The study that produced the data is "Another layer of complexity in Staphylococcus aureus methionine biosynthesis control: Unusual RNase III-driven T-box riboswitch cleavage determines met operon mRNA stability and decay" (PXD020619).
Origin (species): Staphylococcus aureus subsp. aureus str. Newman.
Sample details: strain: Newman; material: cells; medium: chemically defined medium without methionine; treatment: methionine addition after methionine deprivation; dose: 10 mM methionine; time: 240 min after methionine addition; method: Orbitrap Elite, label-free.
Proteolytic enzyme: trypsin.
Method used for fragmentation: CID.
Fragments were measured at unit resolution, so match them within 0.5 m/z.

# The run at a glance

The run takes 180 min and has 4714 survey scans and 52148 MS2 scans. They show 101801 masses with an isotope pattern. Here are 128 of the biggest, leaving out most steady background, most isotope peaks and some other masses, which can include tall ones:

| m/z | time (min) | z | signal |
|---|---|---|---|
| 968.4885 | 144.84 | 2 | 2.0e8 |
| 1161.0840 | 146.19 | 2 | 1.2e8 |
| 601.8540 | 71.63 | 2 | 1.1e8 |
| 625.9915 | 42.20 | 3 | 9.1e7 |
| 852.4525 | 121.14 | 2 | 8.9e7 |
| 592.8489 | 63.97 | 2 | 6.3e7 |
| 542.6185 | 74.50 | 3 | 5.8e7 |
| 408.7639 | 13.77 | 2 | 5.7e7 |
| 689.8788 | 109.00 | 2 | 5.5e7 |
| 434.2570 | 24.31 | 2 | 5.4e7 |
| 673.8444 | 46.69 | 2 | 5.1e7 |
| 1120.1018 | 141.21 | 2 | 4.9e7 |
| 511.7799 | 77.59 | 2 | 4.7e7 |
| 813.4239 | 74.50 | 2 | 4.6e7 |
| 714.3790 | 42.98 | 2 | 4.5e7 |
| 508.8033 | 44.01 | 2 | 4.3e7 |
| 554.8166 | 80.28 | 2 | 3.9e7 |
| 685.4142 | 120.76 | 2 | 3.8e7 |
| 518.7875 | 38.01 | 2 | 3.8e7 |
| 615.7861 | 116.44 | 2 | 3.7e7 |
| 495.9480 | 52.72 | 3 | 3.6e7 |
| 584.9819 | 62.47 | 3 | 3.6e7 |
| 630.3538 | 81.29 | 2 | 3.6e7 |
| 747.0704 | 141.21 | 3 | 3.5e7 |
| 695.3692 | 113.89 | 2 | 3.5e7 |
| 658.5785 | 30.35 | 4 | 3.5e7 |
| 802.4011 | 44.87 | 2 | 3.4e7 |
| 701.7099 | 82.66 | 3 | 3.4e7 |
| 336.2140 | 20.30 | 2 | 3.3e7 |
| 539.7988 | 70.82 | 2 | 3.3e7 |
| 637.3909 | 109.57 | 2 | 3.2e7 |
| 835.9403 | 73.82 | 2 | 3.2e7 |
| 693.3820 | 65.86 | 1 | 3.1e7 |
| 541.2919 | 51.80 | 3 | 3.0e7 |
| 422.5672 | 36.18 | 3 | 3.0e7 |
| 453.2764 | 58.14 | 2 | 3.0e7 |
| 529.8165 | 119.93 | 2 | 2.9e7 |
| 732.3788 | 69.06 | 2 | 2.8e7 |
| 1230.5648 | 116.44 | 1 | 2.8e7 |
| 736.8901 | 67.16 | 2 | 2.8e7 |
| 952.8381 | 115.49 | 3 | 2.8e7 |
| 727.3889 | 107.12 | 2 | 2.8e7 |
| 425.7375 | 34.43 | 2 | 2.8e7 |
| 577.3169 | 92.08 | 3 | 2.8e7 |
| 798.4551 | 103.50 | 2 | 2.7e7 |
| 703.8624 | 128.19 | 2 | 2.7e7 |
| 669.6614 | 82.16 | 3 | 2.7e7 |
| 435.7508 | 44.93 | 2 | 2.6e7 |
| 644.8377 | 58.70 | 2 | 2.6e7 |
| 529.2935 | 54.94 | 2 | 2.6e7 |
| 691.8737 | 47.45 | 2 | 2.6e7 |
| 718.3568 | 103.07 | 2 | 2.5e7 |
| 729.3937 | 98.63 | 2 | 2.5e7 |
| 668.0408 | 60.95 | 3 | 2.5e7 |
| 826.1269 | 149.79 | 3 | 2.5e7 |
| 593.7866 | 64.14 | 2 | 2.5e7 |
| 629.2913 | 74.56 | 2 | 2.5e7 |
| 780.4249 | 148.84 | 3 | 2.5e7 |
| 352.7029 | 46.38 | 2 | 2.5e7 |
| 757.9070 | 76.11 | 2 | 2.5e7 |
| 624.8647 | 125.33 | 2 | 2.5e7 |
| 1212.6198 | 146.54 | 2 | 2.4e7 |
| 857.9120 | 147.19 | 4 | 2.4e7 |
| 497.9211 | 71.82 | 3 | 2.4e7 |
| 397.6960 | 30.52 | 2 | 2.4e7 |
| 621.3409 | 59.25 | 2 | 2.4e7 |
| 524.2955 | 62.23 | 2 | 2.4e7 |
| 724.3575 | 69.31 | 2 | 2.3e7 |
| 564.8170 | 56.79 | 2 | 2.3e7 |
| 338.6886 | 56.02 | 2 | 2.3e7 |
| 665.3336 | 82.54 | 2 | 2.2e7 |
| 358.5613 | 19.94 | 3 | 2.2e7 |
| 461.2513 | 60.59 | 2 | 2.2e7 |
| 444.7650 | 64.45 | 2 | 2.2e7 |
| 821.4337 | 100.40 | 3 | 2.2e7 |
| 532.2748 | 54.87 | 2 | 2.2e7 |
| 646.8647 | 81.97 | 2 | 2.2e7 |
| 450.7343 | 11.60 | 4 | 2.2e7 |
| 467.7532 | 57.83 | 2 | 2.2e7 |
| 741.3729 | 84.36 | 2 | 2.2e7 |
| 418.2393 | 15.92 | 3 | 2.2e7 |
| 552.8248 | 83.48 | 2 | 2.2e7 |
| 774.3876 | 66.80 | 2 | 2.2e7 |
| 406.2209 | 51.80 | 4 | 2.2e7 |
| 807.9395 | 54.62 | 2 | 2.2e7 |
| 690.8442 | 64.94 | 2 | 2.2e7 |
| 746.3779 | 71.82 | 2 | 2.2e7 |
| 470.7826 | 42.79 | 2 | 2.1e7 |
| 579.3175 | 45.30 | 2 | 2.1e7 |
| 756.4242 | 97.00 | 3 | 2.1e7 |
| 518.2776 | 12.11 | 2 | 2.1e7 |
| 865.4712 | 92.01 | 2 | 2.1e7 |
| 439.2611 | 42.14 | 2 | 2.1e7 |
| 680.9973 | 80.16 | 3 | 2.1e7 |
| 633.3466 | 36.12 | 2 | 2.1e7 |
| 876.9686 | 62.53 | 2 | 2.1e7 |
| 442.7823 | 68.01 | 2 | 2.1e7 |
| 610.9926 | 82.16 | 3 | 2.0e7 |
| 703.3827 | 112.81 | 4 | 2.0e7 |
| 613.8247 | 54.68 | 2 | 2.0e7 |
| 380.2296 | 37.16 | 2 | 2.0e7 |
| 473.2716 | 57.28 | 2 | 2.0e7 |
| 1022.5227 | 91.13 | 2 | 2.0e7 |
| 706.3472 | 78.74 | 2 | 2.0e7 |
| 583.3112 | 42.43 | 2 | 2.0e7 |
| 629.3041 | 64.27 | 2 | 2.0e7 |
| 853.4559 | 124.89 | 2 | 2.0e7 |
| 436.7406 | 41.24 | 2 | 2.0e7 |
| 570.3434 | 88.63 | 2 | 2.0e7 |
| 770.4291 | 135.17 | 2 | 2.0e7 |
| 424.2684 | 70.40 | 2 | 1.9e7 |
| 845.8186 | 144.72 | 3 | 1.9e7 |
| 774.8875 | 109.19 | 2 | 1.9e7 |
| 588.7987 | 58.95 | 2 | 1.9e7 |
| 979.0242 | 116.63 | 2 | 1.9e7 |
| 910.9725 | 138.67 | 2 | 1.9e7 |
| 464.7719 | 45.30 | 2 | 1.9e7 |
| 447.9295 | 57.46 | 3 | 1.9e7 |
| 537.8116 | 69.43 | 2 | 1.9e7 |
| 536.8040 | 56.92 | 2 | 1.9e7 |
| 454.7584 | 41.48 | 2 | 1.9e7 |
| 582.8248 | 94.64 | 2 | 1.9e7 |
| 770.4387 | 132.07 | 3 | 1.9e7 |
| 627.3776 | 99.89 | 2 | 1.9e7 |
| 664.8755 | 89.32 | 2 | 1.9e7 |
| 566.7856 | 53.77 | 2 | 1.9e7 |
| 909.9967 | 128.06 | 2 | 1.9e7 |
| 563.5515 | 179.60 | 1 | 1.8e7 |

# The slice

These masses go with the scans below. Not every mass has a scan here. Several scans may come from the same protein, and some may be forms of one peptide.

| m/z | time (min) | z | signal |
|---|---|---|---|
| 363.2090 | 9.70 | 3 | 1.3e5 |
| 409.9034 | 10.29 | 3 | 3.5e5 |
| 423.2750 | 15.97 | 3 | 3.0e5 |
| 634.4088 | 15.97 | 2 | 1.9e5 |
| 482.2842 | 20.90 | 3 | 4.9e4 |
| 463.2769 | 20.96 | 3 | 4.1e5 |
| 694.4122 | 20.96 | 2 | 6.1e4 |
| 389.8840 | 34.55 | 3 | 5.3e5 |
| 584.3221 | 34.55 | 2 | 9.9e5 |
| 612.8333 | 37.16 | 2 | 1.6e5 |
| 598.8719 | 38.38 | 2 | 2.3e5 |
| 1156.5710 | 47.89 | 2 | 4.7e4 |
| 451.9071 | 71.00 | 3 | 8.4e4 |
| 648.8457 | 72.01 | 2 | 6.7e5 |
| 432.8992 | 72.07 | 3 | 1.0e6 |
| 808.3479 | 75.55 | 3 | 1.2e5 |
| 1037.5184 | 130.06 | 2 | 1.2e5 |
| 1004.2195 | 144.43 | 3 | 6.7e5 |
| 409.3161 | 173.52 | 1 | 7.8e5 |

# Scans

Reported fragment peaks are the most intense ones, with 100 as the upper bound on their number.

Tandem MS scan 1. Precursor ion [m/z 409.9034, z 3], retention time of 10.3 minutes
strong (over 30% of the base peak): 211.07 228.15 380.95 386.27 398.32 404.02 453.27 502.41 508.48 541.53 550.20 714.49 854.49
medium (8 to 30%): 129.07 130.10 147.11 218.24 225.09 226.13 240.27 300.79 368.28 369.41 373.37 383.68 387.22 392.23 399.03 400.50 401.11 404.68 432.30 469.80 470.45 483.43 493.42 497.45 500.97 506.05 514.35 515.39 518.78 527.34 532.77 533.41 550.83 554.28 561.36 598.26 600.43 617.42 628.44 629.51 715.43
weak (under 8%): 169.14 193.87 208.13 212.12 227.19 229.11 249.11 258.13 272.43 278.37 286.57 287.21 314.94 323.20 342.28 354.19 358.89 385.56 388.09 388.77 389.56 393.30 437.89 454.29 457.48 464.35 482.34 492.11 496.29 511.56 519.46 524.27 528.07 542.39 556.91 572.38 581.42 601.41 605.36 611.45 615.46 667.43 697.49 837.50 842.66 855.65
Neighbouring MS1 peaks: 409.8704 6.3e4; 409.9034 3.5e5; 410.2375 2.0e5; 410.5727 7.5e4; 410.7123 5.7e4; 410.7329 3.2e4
Matched peaks: no ion series assigned
Best hit: not identified

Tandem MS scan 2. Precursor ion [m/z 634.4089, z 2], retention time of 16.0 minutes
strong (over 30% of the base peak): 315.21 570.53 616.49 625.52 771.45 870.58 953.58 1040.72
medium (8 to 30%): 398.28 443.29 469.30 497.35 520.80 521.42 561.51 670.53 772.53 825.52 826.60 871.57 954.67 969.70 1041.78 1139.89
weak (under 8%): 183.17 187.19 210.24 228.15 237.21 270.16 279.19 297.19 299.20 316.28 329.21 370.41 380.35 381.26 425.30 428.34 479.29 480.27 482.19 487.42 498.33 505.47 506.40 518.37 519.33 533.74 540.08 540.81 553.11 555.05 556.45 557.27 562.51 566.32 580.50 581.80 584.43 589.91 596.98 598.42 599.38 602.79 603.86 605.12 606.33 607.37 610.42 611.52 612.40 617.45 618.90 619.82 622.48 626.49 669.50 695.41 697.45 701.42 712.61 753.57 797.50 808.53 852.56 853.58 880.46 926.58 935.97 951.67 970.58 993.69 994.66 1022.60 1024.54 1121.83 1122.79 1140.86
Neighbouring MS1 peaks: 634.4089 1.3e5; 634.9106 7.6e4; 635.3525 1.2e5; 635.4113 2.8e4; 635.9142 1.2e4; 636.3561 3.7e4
Matched peaks:
b(2)-H2O: 210.24
b(2): 228.15
y(3)-H2O: 297.19
b(3): 299.20
y(3): 315.21
b(4)-H2O: 380.35
b(4): 398.28
y(4)-H2O: 425.30
y(4): 443.29
a(5): 469.30
b(5)-H2O: 479.29
b(5): 497.35
b(5) 13C: 498.33
y(10) 2+: 520.80
y(5): 556.45
y(5) 13C: 557.27
b(11) 2+ or y(11)-H2O 2+: 561.51
y(11) 2+: 570.53
b(6): 598.42
b(6) 13C: 599.38
p-H2O 2+: 625.52
y(6): 670.53
b(7)-NH3: 695.41
y(7): 771.45
y(7) 13C: 772.53
a(8): 797.50
b(8)-NH3: 808.53
b(8): 825.52
b(8) 13C: 826.60
y(8)-H2O: 852.56
y(8): 870.58
y(8) 13C: 871.57
y(9)-H2O: 951.67
b(9): 953.58
b(9) 13C: 954.67
y(9): 969.70
y(9) 13C: 970.58
y(10): 1040.72
y(10) 13C: 1041.78
y(11): 1139.89
y(11) 13C: 1140.86
Best hit: KVAVVTNLKPAK
Chance of being right: 99%
Source protein: Methionine--tRNA ligase (metG, P67578)

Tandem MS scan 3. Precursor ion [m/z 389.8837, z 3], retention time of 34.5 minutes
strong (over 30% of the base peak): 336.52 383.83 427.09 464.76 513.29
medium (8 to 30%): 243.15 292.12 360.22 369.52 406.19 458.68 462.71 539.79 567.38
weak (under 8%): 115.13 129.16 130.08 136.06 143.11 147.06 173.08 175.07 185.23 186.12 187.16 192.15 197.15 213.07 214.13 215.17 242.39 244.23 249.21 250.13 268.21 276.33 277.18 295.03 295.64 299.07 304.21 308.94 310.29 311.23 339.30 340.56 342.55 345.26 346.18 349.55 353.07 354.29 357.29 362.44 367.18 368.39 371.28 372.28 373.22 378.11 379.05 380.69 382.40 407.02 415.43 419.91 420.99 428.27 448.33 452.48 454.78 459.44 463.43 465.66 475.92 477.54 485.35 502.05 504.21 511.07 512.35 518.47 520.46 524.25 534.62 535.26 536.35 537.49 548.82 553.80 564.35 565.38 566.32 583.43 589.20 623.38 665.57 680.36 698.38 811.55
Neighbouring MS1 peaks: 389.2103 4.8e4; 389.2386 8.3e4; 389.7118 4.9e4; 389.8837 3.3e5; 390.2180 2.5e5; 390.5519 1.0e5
Matched peaks:
a(2): 115.13
b(2): 143.11
y(1): 147.06
y(5) 2+: 292.12
p-H2O 3+: 383.83
y(7) 2+: 406.19
y(8) 2+: 462.71
y(4): 512.35
y(9) 2+: 513.29
y(10)-H2O 2+: 539.79
y(10) 2+: 548.82
b(6)-H2O: 567.38
y(5): 583.43
y(6): 698.38
Best hit: AATIIDAEHVK
Chance of being right: 99%
Source protein: Methionine--tRNA ligase (metG, P67578)

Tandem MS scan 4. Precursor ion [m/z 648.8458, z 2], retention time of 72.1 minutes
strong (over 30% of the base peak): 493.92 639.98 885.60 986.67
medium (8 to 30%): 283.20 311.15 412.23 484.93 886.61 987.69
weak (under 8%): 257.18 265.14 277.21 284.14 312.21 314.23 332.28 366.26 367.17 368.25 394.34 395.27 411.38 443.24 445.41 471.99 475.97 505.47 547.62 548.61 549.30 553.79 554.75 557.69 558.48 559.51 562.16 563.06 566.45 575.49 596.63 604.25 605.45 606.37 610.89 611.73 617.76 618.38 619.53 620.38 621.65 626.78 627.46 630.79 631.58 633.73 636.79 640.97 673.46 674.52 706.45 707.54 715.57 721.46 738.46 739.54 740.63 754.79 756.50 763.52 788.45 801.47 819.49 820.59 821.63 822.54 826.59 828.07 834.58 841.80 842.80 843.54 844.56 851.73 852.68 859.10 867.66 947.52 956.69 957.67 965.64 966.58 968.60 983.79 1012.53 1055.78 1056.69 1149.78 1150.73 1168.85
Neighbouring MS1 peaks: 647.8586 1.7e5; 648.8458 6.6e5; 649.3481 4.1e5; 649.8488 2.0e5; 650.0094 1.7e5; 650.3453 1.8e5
Matched peaks:
a(2): 283.20
b(2): 311.15
y(3): 332.28
b(3): 412.23
y(4): 445.41
y(9)-H2O 2+: 484.93
y(9) 2+: 493.92
y(5): 558.48
y(5) 13C: 559.51
b(5)-H2O: 606.37
p-H2O 2+: 639.98
y(6): 673.46
y(6) 13C: 674.52
y(8): 885.60
y(8) 13C: 886.61
b(8)-H2O: 947.52
b(8): 965.64
y(9)-H2O: 968.60
y(9): 986.67
y(9) 13C: 987.69
Best hit: FYTPDDIIGKK
Chance of being right: 99%
Source protein: Methionine--tRNA ligase (metG, P67578)

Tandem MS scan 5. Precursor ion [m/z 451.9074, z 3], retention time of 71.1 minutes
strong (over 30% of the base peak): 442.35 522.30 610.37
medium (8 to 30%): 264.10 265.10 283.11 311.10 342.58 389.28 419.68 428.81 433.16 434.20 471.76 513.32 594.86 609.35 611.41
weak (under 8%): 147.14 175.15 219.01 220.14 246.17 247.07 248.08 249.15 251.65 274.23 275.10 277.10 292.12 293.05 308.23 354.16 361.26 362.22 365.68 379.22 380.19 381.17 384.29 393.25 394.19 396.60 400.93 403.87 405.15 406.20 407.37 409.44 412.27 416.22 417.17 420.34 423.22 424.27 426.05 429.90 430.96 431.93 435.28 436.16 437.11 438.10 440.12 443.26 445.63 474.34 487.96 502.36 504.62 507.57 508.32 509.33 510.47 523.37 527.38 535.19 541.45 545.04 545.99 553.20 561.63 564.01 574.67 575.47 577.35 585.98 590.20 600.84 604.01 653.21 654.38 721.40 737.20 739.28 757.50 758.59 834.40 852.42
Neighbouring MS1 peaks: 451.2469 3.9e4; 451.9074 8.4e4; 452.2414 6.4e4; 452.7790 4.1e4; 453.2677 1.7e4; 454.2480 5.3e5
Relative to scan 4, this peptide measures about 57.02 Da heavier. Shared peaks include scan 4's b(2) and b(3). Moved by the same mass, divided by the ion's charge: that scan's y(3) to 389.28, y(4) to 502.36, y(9) 2+ to 522.30.
Matched peaks:
a(2): 283.11
y(5) 2+: 308.23
b(2): 311.10
y(3): 389.28
b(3): 412.27
y(7) 2+: 423.22
y(8) 2+: 471.76
y(4): 502.36
b(4): 509.33
b(4) 13C: 510.47
y(9)-H2O 2+: 513.32
y(9) 2+: 522.30
y(10)-H2O 2+: 594.86
y(10) 2+: 604.01
b(6): 739.28
b(7)-H2O: 834.40
Best hit: FYTPDDIIGK[+57.0215]K
Chance of being right: 65%
Source protein: Methionine--tRNA ligase (metG, P67578), if the peptide is right

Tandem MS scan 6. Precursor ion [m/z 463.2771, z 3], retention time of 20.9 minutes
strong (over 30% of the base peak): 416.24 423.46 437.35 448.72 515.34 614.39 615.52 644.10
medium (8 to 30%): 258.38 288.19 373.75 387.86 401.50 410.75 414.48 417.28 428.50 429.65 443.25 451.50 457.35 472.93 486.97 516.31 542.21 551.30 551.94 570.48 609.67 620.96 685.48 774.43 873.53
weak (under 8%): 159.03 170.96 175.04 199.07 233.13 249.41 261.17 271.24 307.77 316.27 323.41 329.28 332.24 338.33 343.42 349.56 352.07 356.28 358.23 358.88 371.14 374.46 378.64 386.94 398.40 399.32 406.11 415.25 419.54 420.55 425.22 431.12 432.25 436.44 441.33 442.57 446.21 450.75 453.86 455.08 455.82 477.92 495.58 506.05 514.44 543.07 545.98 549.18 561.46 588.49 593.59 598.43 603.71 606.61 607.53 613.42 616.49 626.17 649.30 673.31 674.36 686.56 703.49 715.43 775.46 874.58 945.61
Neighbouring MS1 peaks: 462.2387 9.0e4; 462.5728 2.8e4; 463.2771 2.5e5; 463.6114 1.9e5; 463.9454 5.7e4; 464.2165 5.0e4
Matched peaks:
b(2): 159.03
y(1): 175.04
y(4) 2+: 258.38
y(2): 288.19
b(7) 2+: 387.86
y(10) 3+: 410.75
y(3): 416.24
y(3) 13C: 417.28
y(11) 3+: 429.65
b(8) 2+: 437.35
b(4): 443.25
p-H2O 3+: 457.35
b(9) 2+: 486.97
y(4): 515.34
y(4) 13C: 516.31
y(9) 2+ or b(10) 2+: 551.30
y(5): 614.39
y(10) 2+: 615.52
y(11) 2+: 644.10
y(6): 685.48
y(6) 13C: 686.56
b(6): 703.49
b(7): 774.43
b(7) 13C: 775.46
b(8): 873.53
b(8) 13C: 874.58
y(8): 945.61
Best hit: TGKRPYAVVQLR
Chance of being right: 99%
Source protein: Methylenetetrahydrofolate--tRNA-(uracil-5-)-methyltransferase TrmFO (trmFO, A6QGF1)

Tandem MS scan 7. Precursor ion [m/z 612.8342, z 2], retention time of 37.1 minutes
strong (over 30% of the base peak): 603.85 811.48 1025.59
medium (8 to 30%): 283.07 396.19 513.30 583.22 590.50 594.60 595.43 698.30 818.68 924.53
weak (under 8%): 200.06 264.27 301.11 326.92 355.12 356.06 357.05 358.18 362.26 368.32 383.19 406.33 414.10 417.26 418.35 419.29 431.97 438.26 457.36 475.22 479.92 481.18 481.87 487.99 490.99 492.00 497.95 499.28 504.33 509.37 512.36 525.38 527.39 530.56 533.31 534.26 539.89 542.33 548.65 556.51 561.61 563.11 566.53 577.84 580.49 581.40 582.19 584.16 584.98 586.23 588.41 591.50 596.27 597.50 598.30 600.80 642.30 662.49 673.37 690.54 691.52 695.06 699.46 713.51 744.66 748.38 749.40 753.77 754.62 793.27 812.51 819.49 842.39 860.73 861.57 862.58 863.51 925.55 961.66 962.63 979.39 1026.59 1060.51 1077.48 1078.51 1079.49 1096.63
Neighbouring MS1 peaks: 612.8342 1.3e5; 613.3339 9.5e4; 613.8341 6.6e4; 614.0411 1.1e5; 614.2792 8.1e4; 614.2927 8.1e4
Against scan 3, the neutral mass is about 57.02 Da heavier. Recurring here: scan 3's y(4), y(5), y(6) and y(9) 2+. Shifted by that mass: scan 3's b(2) to 200.06.
Matched peaks:
b(2): 200.06
b(3)-H2O: 283.07
b(3): 301.11
y(3): 383.19
b(4)-H2O: 396.19
b(4): 414.10
y(4): 512.36
y(9) 2+: 513.30
b(5): 527.39
y(5): 583.22
y(5) 13C: 584.16
p-H2O 2+: 603.85
b(6): 642.30
y(6): 698.30
y(6) 13C: 699.46
b(7): 713.51
y(7): 811.48
y(7) 13C: 812.51
y(8): 924.53
y(8) 13C: 925.55
b(9): 979.39
y(9): 1025.59
y(9) 13C: 1026.59
Best hit: [+57.0215]-AATIIDAEHVK
Chance of being right: 85%
Source protein: Methionine--tRNA ligase (metG, P67578)

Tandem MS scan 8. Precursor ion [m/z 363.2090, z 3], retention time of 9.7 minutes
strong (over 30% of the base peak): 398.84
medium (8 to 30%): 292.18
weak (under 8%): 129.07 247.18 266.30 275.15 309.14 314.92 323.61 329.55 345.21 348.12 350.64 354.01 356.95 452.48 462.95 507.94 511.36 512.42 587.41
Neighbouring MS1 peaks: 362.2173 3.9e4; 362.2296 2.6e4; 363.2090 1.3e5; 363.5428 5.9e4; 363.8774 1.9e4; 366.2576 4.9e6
Matched peaks: no ion series assigned
Best hit: unidentified

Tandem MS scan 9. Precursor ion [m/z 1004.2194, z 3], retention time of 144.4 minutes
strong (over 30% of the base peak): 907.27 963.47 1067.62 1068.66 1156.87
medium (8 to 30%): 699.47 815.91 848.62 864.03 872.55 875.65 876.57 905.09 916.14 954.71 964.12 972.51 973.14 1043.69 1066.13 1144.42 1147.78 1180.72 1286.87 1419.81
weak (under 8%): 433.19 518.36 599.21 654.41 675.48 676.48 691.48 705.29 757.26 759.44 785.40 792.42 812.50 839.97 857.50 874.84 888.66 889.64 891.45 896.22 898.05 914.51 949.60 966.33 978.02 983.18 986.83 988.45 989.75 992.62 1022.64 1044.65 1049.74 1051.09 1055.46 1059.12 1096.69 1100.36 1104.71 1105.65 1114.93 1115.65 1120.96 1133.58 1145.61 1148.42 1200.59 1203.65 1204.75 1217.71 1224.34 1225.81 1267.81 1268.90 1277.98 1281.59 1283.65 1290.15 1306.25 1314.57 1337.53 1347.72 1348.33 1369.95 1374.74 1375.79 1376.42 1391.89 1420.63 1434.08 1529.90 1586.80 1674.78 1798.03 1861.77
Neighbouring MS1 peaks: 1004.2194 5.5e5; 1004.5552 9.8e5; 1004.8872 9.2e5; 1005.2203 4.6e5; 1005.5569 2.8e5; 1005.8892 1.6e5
Matched peaks: no ion series assigned
Best hit: no confident match

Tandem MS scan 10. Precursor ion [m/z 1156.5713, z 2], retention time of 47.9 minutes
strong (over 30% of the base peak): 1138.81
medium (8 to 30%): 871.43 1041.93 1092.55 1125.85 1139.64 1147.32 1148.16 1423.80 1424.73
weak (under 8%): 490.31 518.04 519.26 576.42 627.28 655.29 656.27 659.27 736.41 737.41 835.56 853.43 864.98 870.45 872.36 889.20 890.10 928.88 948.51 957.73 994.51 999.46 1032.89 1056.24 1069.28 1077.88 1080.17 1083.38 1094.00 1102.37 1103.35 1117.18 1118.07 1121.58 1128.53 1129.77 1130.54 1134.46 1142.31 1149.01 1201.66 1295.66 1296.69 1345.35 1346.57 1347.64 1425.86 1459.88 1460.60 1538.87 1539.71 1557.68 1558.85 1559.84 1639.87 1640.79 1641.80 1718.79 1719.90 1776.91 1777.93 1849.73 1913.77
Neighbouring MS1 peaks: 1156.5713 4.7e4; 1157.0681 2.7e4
Matched peaks:
b(6)-NH3: 655.29
b(6)-NH3 13C: 656.27
y(6): 736.41
y(6) 13C: 737.41
y(7): 835.56
b(8)-H2O: 870.45
b(8)-NH3: 871.43
b(8)-NH3 13C: 872.36
y(15) 2+: 889.20
y(8): 948.51
y(16) 2+: 957.73
b(9)-NH3: 999.46
y(18) 2+: 1041.93
p-H2O 2+: 1147.32
y(11): 1295.66
b(12)-NH3: 1346.57
b(12)-NH3 13C: 1347.64
y(12): 1423.80
y(13): 1538.87
y(13) 13C: 1539.71
b(14)-NH3: 1558.85
b(14)-NH3 13C: 1559.84
y(14): 1639.87
y(15): 1776.91
y(15) 13C: 1777.93
Best hit: QTPAHHTDKFAELVC[+57.0215]SNSLR with an M+1 precursor
Chance of being right: 98%
Source protein: Methylenetetrahydrofolate--tRNA-(uracil-5-)-methyltransferase TrmFO (trmFO, A6QGF1)

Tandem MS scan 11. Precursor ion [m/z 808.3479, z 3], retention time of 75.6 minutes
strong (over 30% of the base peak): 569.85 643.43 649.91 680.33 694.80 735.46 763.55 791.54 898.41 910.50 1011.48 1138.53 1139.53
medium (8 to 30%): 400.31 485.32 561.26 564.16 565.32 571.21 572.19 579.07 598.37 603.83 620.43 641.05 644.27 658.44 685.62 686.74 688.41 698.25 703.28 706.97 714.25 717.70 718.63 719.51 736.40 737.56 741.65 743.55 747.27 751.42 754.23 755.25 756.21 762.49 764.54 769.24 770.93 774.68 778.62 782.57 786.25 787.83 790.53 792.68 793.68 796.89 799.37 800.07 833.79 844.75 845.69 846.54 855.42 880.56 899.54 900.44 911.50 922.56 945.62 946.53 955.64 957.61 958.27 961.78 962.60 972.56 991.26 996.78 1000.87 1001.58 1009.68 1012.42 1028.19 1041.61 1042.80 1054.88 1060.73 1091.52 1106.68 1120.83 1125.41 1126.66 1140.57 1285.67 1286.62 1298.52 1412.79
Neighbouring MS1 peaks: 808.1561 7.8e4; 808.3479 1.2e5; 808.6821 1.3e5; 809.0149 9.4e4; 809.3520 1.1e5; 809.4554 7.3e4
Matched peaks:
y(4): 565.32
y(9) 2+: 569.85
b(11) 2+: 643.43
y(10) 2+: 649.91
y(5): 680.33
y(11) 2+: 706.97
b(7): 735.46
b(7) 13C: 736.40
y(12) 2+: 763.55
b(8): 898.41
b(8) 13C: 899.54
y(7): 910.50
y(7) 13C: 911.50
b(9): 1011.48
b(9) 13C: 1012.42
y(8): 1041.61
b(10) or b(19) 2+: 1125.41
y(9): 1138.53
y(9) 13C: 1139.53
b(11): 1285.67
b(11) 13C: 1286.62
y(10): 1298.52
Best hit: YDKGEAAYLNC[+57.0215]PMTEDEFNR
Chance of being right: 99%
Source protein: Methylenetetrahydrofolate--tRNA-(uracil-5-)-methyltransferase TrmFO (trmFO, A6QGF1)

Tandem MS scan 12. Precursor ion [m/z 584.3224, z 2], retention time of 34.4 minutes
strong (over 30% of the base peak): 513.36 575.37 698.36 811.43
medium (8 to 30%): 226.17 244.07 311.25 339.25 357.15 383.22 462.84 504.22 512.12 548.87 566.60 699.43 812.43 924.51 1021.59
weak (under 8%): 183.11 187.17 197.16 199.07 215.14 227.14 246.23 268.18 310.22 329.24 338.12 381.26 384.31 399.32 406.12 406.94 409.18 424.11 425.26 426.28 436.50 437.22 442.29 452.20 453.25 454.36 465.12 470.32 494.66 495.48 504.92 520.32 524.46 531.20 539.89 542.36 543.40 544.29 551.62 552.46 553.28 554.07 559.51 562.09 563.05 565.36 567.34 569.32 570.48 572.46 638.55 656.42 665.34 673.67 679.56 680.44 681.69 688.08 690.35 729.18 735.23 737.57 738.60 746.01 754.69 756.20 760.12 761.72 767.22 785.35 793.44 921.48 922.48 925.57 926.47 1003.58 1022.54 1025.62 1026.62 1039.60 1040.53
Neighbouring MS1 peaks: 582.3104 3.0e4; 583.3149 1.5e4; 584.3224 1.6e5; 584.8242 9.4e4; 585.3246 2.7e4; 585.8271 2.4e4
Same neutral mass as scan 3, at another charge and at about the same time. Recurring here: scan 3's y(4), y(6), y(8) 2+, y(9) 2+ and y(10) 2+.
Matched peaks:
b(3)-H2O: 226.17
b(3): 244.07
y(2): 246.23
a(4): 329.24
b(4)-H2O: 339.25
b(4): 357.15
y(3): 383.22
y(3) 13C: 384.31
a(5): 442.29
b(5)-H2O: 452.20
b(5)-H2O 13C: 453.25
y(8) 2+: 462.84
b(5): 470.32
y(4): 512.12
y(9) 2+: 513.36
y(10) 2+: 548.87
y(5)-H2O: 565.36
b(6)-H2O: 567.34
p-H2O 2+: 575.37
y(6): 698.36
y(6) 13C: 699.43
y(7)-H2O: 793.44
y(7): 811.43
y(7) 13C: 812.43
b(9): 922.48
y(8): 924.51
y(8) 13C: 925.57
b(10): 1021.59
b(10) 13C: 1022.54
y(9): 1025.62
y(9) 13C: 1026.62
Best hit: AATIIDAEHVK
Chance of being right: 99%
Source protein: Methionine--tRNA ligase (metG, P67578)

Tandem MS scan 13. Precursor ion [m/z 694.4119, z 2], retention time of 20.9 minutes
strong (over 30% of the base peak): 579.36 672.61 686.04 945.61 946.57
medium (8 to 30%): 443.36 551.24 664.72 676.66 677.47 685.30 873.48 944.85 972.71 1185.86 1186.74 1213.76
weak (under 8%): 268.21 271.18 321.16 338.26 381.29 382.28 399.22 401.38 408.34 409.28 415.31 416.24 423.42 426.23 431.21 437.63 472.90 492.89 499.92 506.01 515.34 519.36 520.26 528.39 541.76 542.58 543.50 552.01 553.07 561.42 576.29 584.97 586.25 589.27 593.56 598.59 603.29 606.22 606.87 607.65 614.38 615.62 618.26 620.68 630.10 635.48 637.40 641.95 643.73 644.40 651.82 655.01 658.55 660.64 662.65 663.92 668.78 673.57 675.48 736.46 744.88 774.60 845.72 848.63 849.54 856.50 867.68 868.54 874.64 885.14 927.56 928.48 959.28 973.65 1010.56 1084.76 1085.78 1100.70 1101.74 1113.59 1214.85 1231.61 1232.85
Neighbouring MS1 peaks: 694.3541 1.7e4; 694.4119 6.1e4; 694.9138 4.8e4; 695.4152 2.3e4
Same neutral mass as scan 6, in a different charge state and at about the same time. Shared peaks include that scan's b(4), b(7), b(8), y(4), y(5) and y(8).
Matched peaks:
y(2)-NH3: 271.18
a(4): 415.31
b(4)-NH3: 426.23
b(4): 443.36
y(4): 515.34
y(9) 2+ or b(10) 2+: 551.24
y(5): 614.38
b(7): 774.60
y(7): 848.63
b(8)-NH3: 856.50
b(8): 873.48
b(8) 13C: 874.64
y(8): 945.61
y(8) 13C: 946.57
b(9): 972.71
b(9) 13C: 973.65
b(10): 1100.70
a(11): 1185.86
b(11): 1213.76
b(11) 13C: 1214.85
Best hit: TGKRPYAVVQLR
Chance of being right: 99%
Source protein: Methylenetetrahydrofolate--tRNA-(uracil-5-)-methyltransferase TrmFO (trmFO, A6QGF1)

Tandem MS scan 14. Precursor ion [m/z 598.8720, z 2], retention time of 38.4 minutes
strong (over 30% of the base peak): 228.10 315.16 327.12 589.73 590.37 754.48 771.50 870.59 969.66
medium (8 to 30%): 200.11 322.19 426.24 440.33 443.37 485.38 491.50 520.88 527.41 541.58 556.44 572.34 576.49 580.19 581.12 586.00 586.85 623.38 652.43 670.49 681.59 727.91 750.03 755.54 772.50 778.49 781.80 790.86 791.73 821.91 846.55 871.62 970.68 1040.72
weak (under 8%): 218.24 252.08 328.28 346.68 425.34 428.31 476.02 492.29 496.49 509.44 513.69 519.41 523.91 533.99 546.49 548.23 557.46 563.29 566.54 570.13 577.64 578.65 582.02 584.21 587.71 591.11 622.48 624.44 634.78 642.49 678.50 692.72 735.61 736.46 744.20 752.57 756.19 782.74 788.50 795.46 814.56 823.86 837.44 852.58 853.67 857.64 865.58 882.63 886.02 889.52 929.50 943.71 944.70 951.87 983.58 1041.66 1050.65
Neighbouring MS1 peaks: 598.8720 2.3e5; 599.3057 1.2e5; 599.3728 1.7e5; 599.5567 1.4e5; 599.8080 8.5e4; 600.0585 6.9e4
Relative to scan 2, this peptide measures about 71.07 Da lighter. The peaks in common include scan 2's y(4), y(5), y(6), y(7), y(8), y(9), y(10) and y(10) 2+. Shifted by that mass: scan 2's b(3) to 228.10 (b(2) here), b(4) to 327.12 (b(3) here), b(5) to 426.24 (b(4) here), b(6) to 527.41 (b(5) here), b(8) to 754.48 (b(7) here).
Matched peaks:
a(2) or y(2)-H2O: 200.11
y(2): 218.24
b(2): 228.10
y(3): 315.16
b(3): 327.12
y(4)-H2O: 425.34
b(4): 426.24
y(4): 443.37
y(9) 2+: 485.38
b(5)-H2O: 509.44
y(10) 2+: 520.88
b(5): 527.41
y(5): 556.44
p-H2O 2+: 589.73
b(6)-H2O: 623.38
y(6)-H2O: 652.43
y(6): 670.49
b(7)-H2O: 736.46
b(7): 754.48
b(7) 13C: 755.54
y(7): 771.50
y(7) 13C: 772.50
y(8)-H2O: 852.58
b(8)-NH3: 865.58
y(8): 870.59
y(8) 13C: 871.62
b(8): 882.63
y(9): 969.66
y(9) 13C: 970.68
y(10): 1040.72
y(10) 13C: 1041.66
b(10): 1050.65
Best hit: [+57.0215]-VAVVTNLKPAK
Chance of being right: 85%
Source protein: Methionine--tRNA ligase (metG, P67578)

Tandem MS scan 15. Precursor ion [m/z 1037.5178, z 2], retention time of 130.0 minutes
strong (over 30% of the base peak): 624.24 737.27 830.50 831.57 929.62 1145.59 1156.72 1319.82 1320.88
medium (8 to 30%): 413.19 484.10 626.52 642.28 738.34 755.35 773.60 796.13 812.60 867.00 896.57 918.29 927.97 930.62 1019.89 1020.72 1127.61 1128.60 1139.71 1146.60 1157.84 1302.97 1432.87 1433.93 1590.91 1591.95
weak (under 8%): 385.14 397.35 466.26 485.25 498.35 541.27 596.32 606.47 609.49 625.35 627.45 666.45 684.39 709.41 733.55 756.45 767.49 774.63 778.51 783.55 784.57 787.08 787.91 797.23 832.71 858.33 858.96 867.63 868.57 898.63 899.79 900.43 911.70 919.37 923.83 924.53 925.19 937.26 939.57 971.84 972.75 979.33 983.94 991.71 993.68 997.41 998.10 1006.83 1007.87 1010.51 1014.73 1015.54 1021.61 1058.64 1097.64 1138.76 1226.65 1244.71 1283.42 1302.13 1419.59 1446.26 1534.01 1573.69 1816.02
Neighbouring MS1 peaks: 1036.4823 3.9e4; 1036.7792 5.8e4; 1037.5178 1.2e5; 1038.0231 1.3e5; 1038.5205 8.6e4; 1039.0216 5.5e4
Matched peaks:
a(4): 385.14
y(3): 397.35
b(4): 413.19
b(5)-H2O: 466.26
b(5): 484.10
b(5) 13C: 485.25
y(4): 498.35
b(6): 541.27
y(5)-NH3: 609.49
b(7)-H2O: 624.24
y(5): 626.52
y(5) 13C: 627.45
b(7): 642.28
b(8)-H2O: 737.27
b(8): 755.35
y(13) 2+: 767.49
y(6): 773.60
y(6) 13C: 774.63
y(14) 2+: 796.13
y(7)-H2O: 812.60
y(7): 830.50
y(7) 13C: 831.57
y(16) 2+: 867.00
b(9)-H2O: 900.43
y(17) 2+: 924.53
y(8): 929.62
y(8) 13C: 930.62
b(10)-NH3: 1015.54
b(11)-H2O: 1127.61
y(10)-H2O: 1138.76
y(10)-NH3: 1139.71
b(11): 1145.59
b(11) 13C: 1146.60
y(10): 1156.72
y(10) 13C: 1157.84
b(12)-H2O: 1226.65
b(12): 1244.71
y(11): 1319.82
y(11) 13C: 1320.88
y(12): 1432.87
y(12) 13C: 1433.93
y(13): 1534.01
y(14): 1590.91
y(14) 13C: 1591.95
Best hit: [-17.0265]-QDDAAGTLYNIVGFQTHLK
Chance of being right: 99%
Source protein: Methylenetetrahydrofolate--tRNA-(uracil-5-)-methyltransferase TrmFO (trmFO, A6QGF1)

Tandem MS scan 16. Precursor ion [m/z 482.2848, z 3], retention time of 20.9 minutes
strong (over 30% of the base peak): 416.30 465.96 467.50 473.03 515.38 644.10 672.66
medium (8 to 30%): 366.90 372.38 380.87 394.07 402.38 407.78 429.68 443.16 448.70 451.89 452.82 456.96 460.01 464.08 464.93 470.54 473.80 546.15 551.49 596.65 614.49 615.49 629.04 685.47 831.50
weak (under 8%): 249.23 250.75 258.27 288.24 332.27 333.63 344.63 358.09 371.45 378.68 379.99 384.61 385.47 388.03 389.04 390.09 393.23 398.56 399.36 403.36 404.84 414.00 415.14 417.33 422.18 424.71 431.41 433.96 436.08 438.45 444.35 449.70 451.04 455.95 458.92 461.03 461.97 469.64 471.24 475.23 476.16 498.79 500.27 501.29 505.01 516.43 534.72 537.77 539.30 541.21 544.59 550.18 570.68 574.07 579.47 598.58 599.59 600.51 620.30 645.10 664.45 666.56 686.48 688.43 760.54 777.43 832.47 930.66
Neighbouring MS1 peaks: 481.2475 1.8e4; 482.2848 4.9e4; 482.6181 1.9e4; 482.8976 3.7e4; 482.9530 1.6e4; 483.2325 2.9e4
Matched peaks:
y(2): 288.24
b(6) 2+: 380.87
y(3): 416.30
y(3) 13C: 417.33
y(11) 3+: 448.70
b(8)-H2O 2+: 456.96
b(8) 2+: 465.96
y(8) 2+: 473.03
b(4): 500.27
y(4): 515.38
y(4) 13C: 516.43
y(9) 2+: 551.49
y(5): 614.49
y(5) 13C: 615.49
y(10) 2+: 644.10
y(11) 2+: 672.66
y(6): 685.47
y(6) 13C: 686.48
b(6): 760.54
b(7): 831.50
b(7) 13C: 832.47
b(8): 930.66
Best hit: TGK[+57.0215]RPYAVVQLR
Chance of being right: 35%
Could also be: [+57.0215]-TGKRPYAVVQLR (prob. 30%)
Source protein: Methylenetetrahydrofolate--tRNA-(uracil-5-)-methyltransferase TrmFO (trmFO, A6QGF1), if the peptide is right

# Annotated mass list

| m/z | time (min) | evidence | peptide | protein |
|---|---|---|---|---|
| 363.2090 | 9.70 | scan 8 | not assigned | - |
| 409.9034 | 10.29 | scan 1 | not assigned | - |
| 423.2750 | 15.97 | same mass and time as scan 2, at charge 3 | KVAVVTNLKPAK | metG |
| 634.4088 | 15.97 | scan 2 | KVAVVTNLKPAK | metG |
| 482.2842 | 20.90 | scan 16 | TGK[+57.0215]RPYAVVQLR (only a guess) | trmFO, if the peptide is right |
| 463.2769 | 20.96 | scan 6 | TGKRPYAVVQLR | trmFO |
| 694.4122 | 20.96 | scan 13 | TGKRPYAVVQLR | trmFO |
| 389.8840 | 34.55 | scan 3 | AATIIDAEHVK | metG |
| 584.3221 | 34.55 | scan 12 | AATIIDAEHVK | metG |
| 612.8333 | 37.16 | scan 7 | [+57.0215]-AATIIDAEHVK | metG |
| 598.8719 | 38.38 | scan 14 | [+57.0215]-VAVVTNLKPAK | metG |
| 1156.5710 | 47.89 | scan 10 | QTPAHHTDKFAELVC[+57.0215]SNSLR with an M+1 precursor | trmFO |
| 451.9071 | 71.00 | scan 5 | FYTPDDIIGK[+57.0215]K (uncertain) | metG, if the peptide is right |
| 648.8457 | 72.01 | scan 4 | FYTPDDIIGKK | metG |
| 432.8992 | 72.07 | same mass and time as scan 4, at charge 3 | FYTPDDIIGKK | metG |
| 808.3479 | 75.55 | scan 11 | YDKGEAAYLNC[+57.0215]PMTEDEFNR | trmFO |
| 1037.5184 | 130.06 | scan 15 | [-17.0265]-QDDAAGTLYNIVGFQTHLK | trmFO |
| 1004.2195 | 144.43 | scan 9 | not assigned | - |
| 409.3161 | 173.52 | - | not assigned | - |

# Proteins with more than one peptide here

- Scans 2, 3, 4, 7, 12 and 14: 4 peptides of Methionine--tRNA ligase (metG, P67578). These scans cover residues 565-575 and 601-622 of its 657 residues. Scan 5 may belong here too.
- Scans 6, 10, 11, 13 and 15: 4 peptides of Methylenetetrahydrofolate--tRNA-(uracil-5-)-methyltransferase TrmFO (trmFO, A6QGF1). These scans cover residues 38-57, 181-200 and 254-284 of its 435 residues. Scan 16 may belong here too.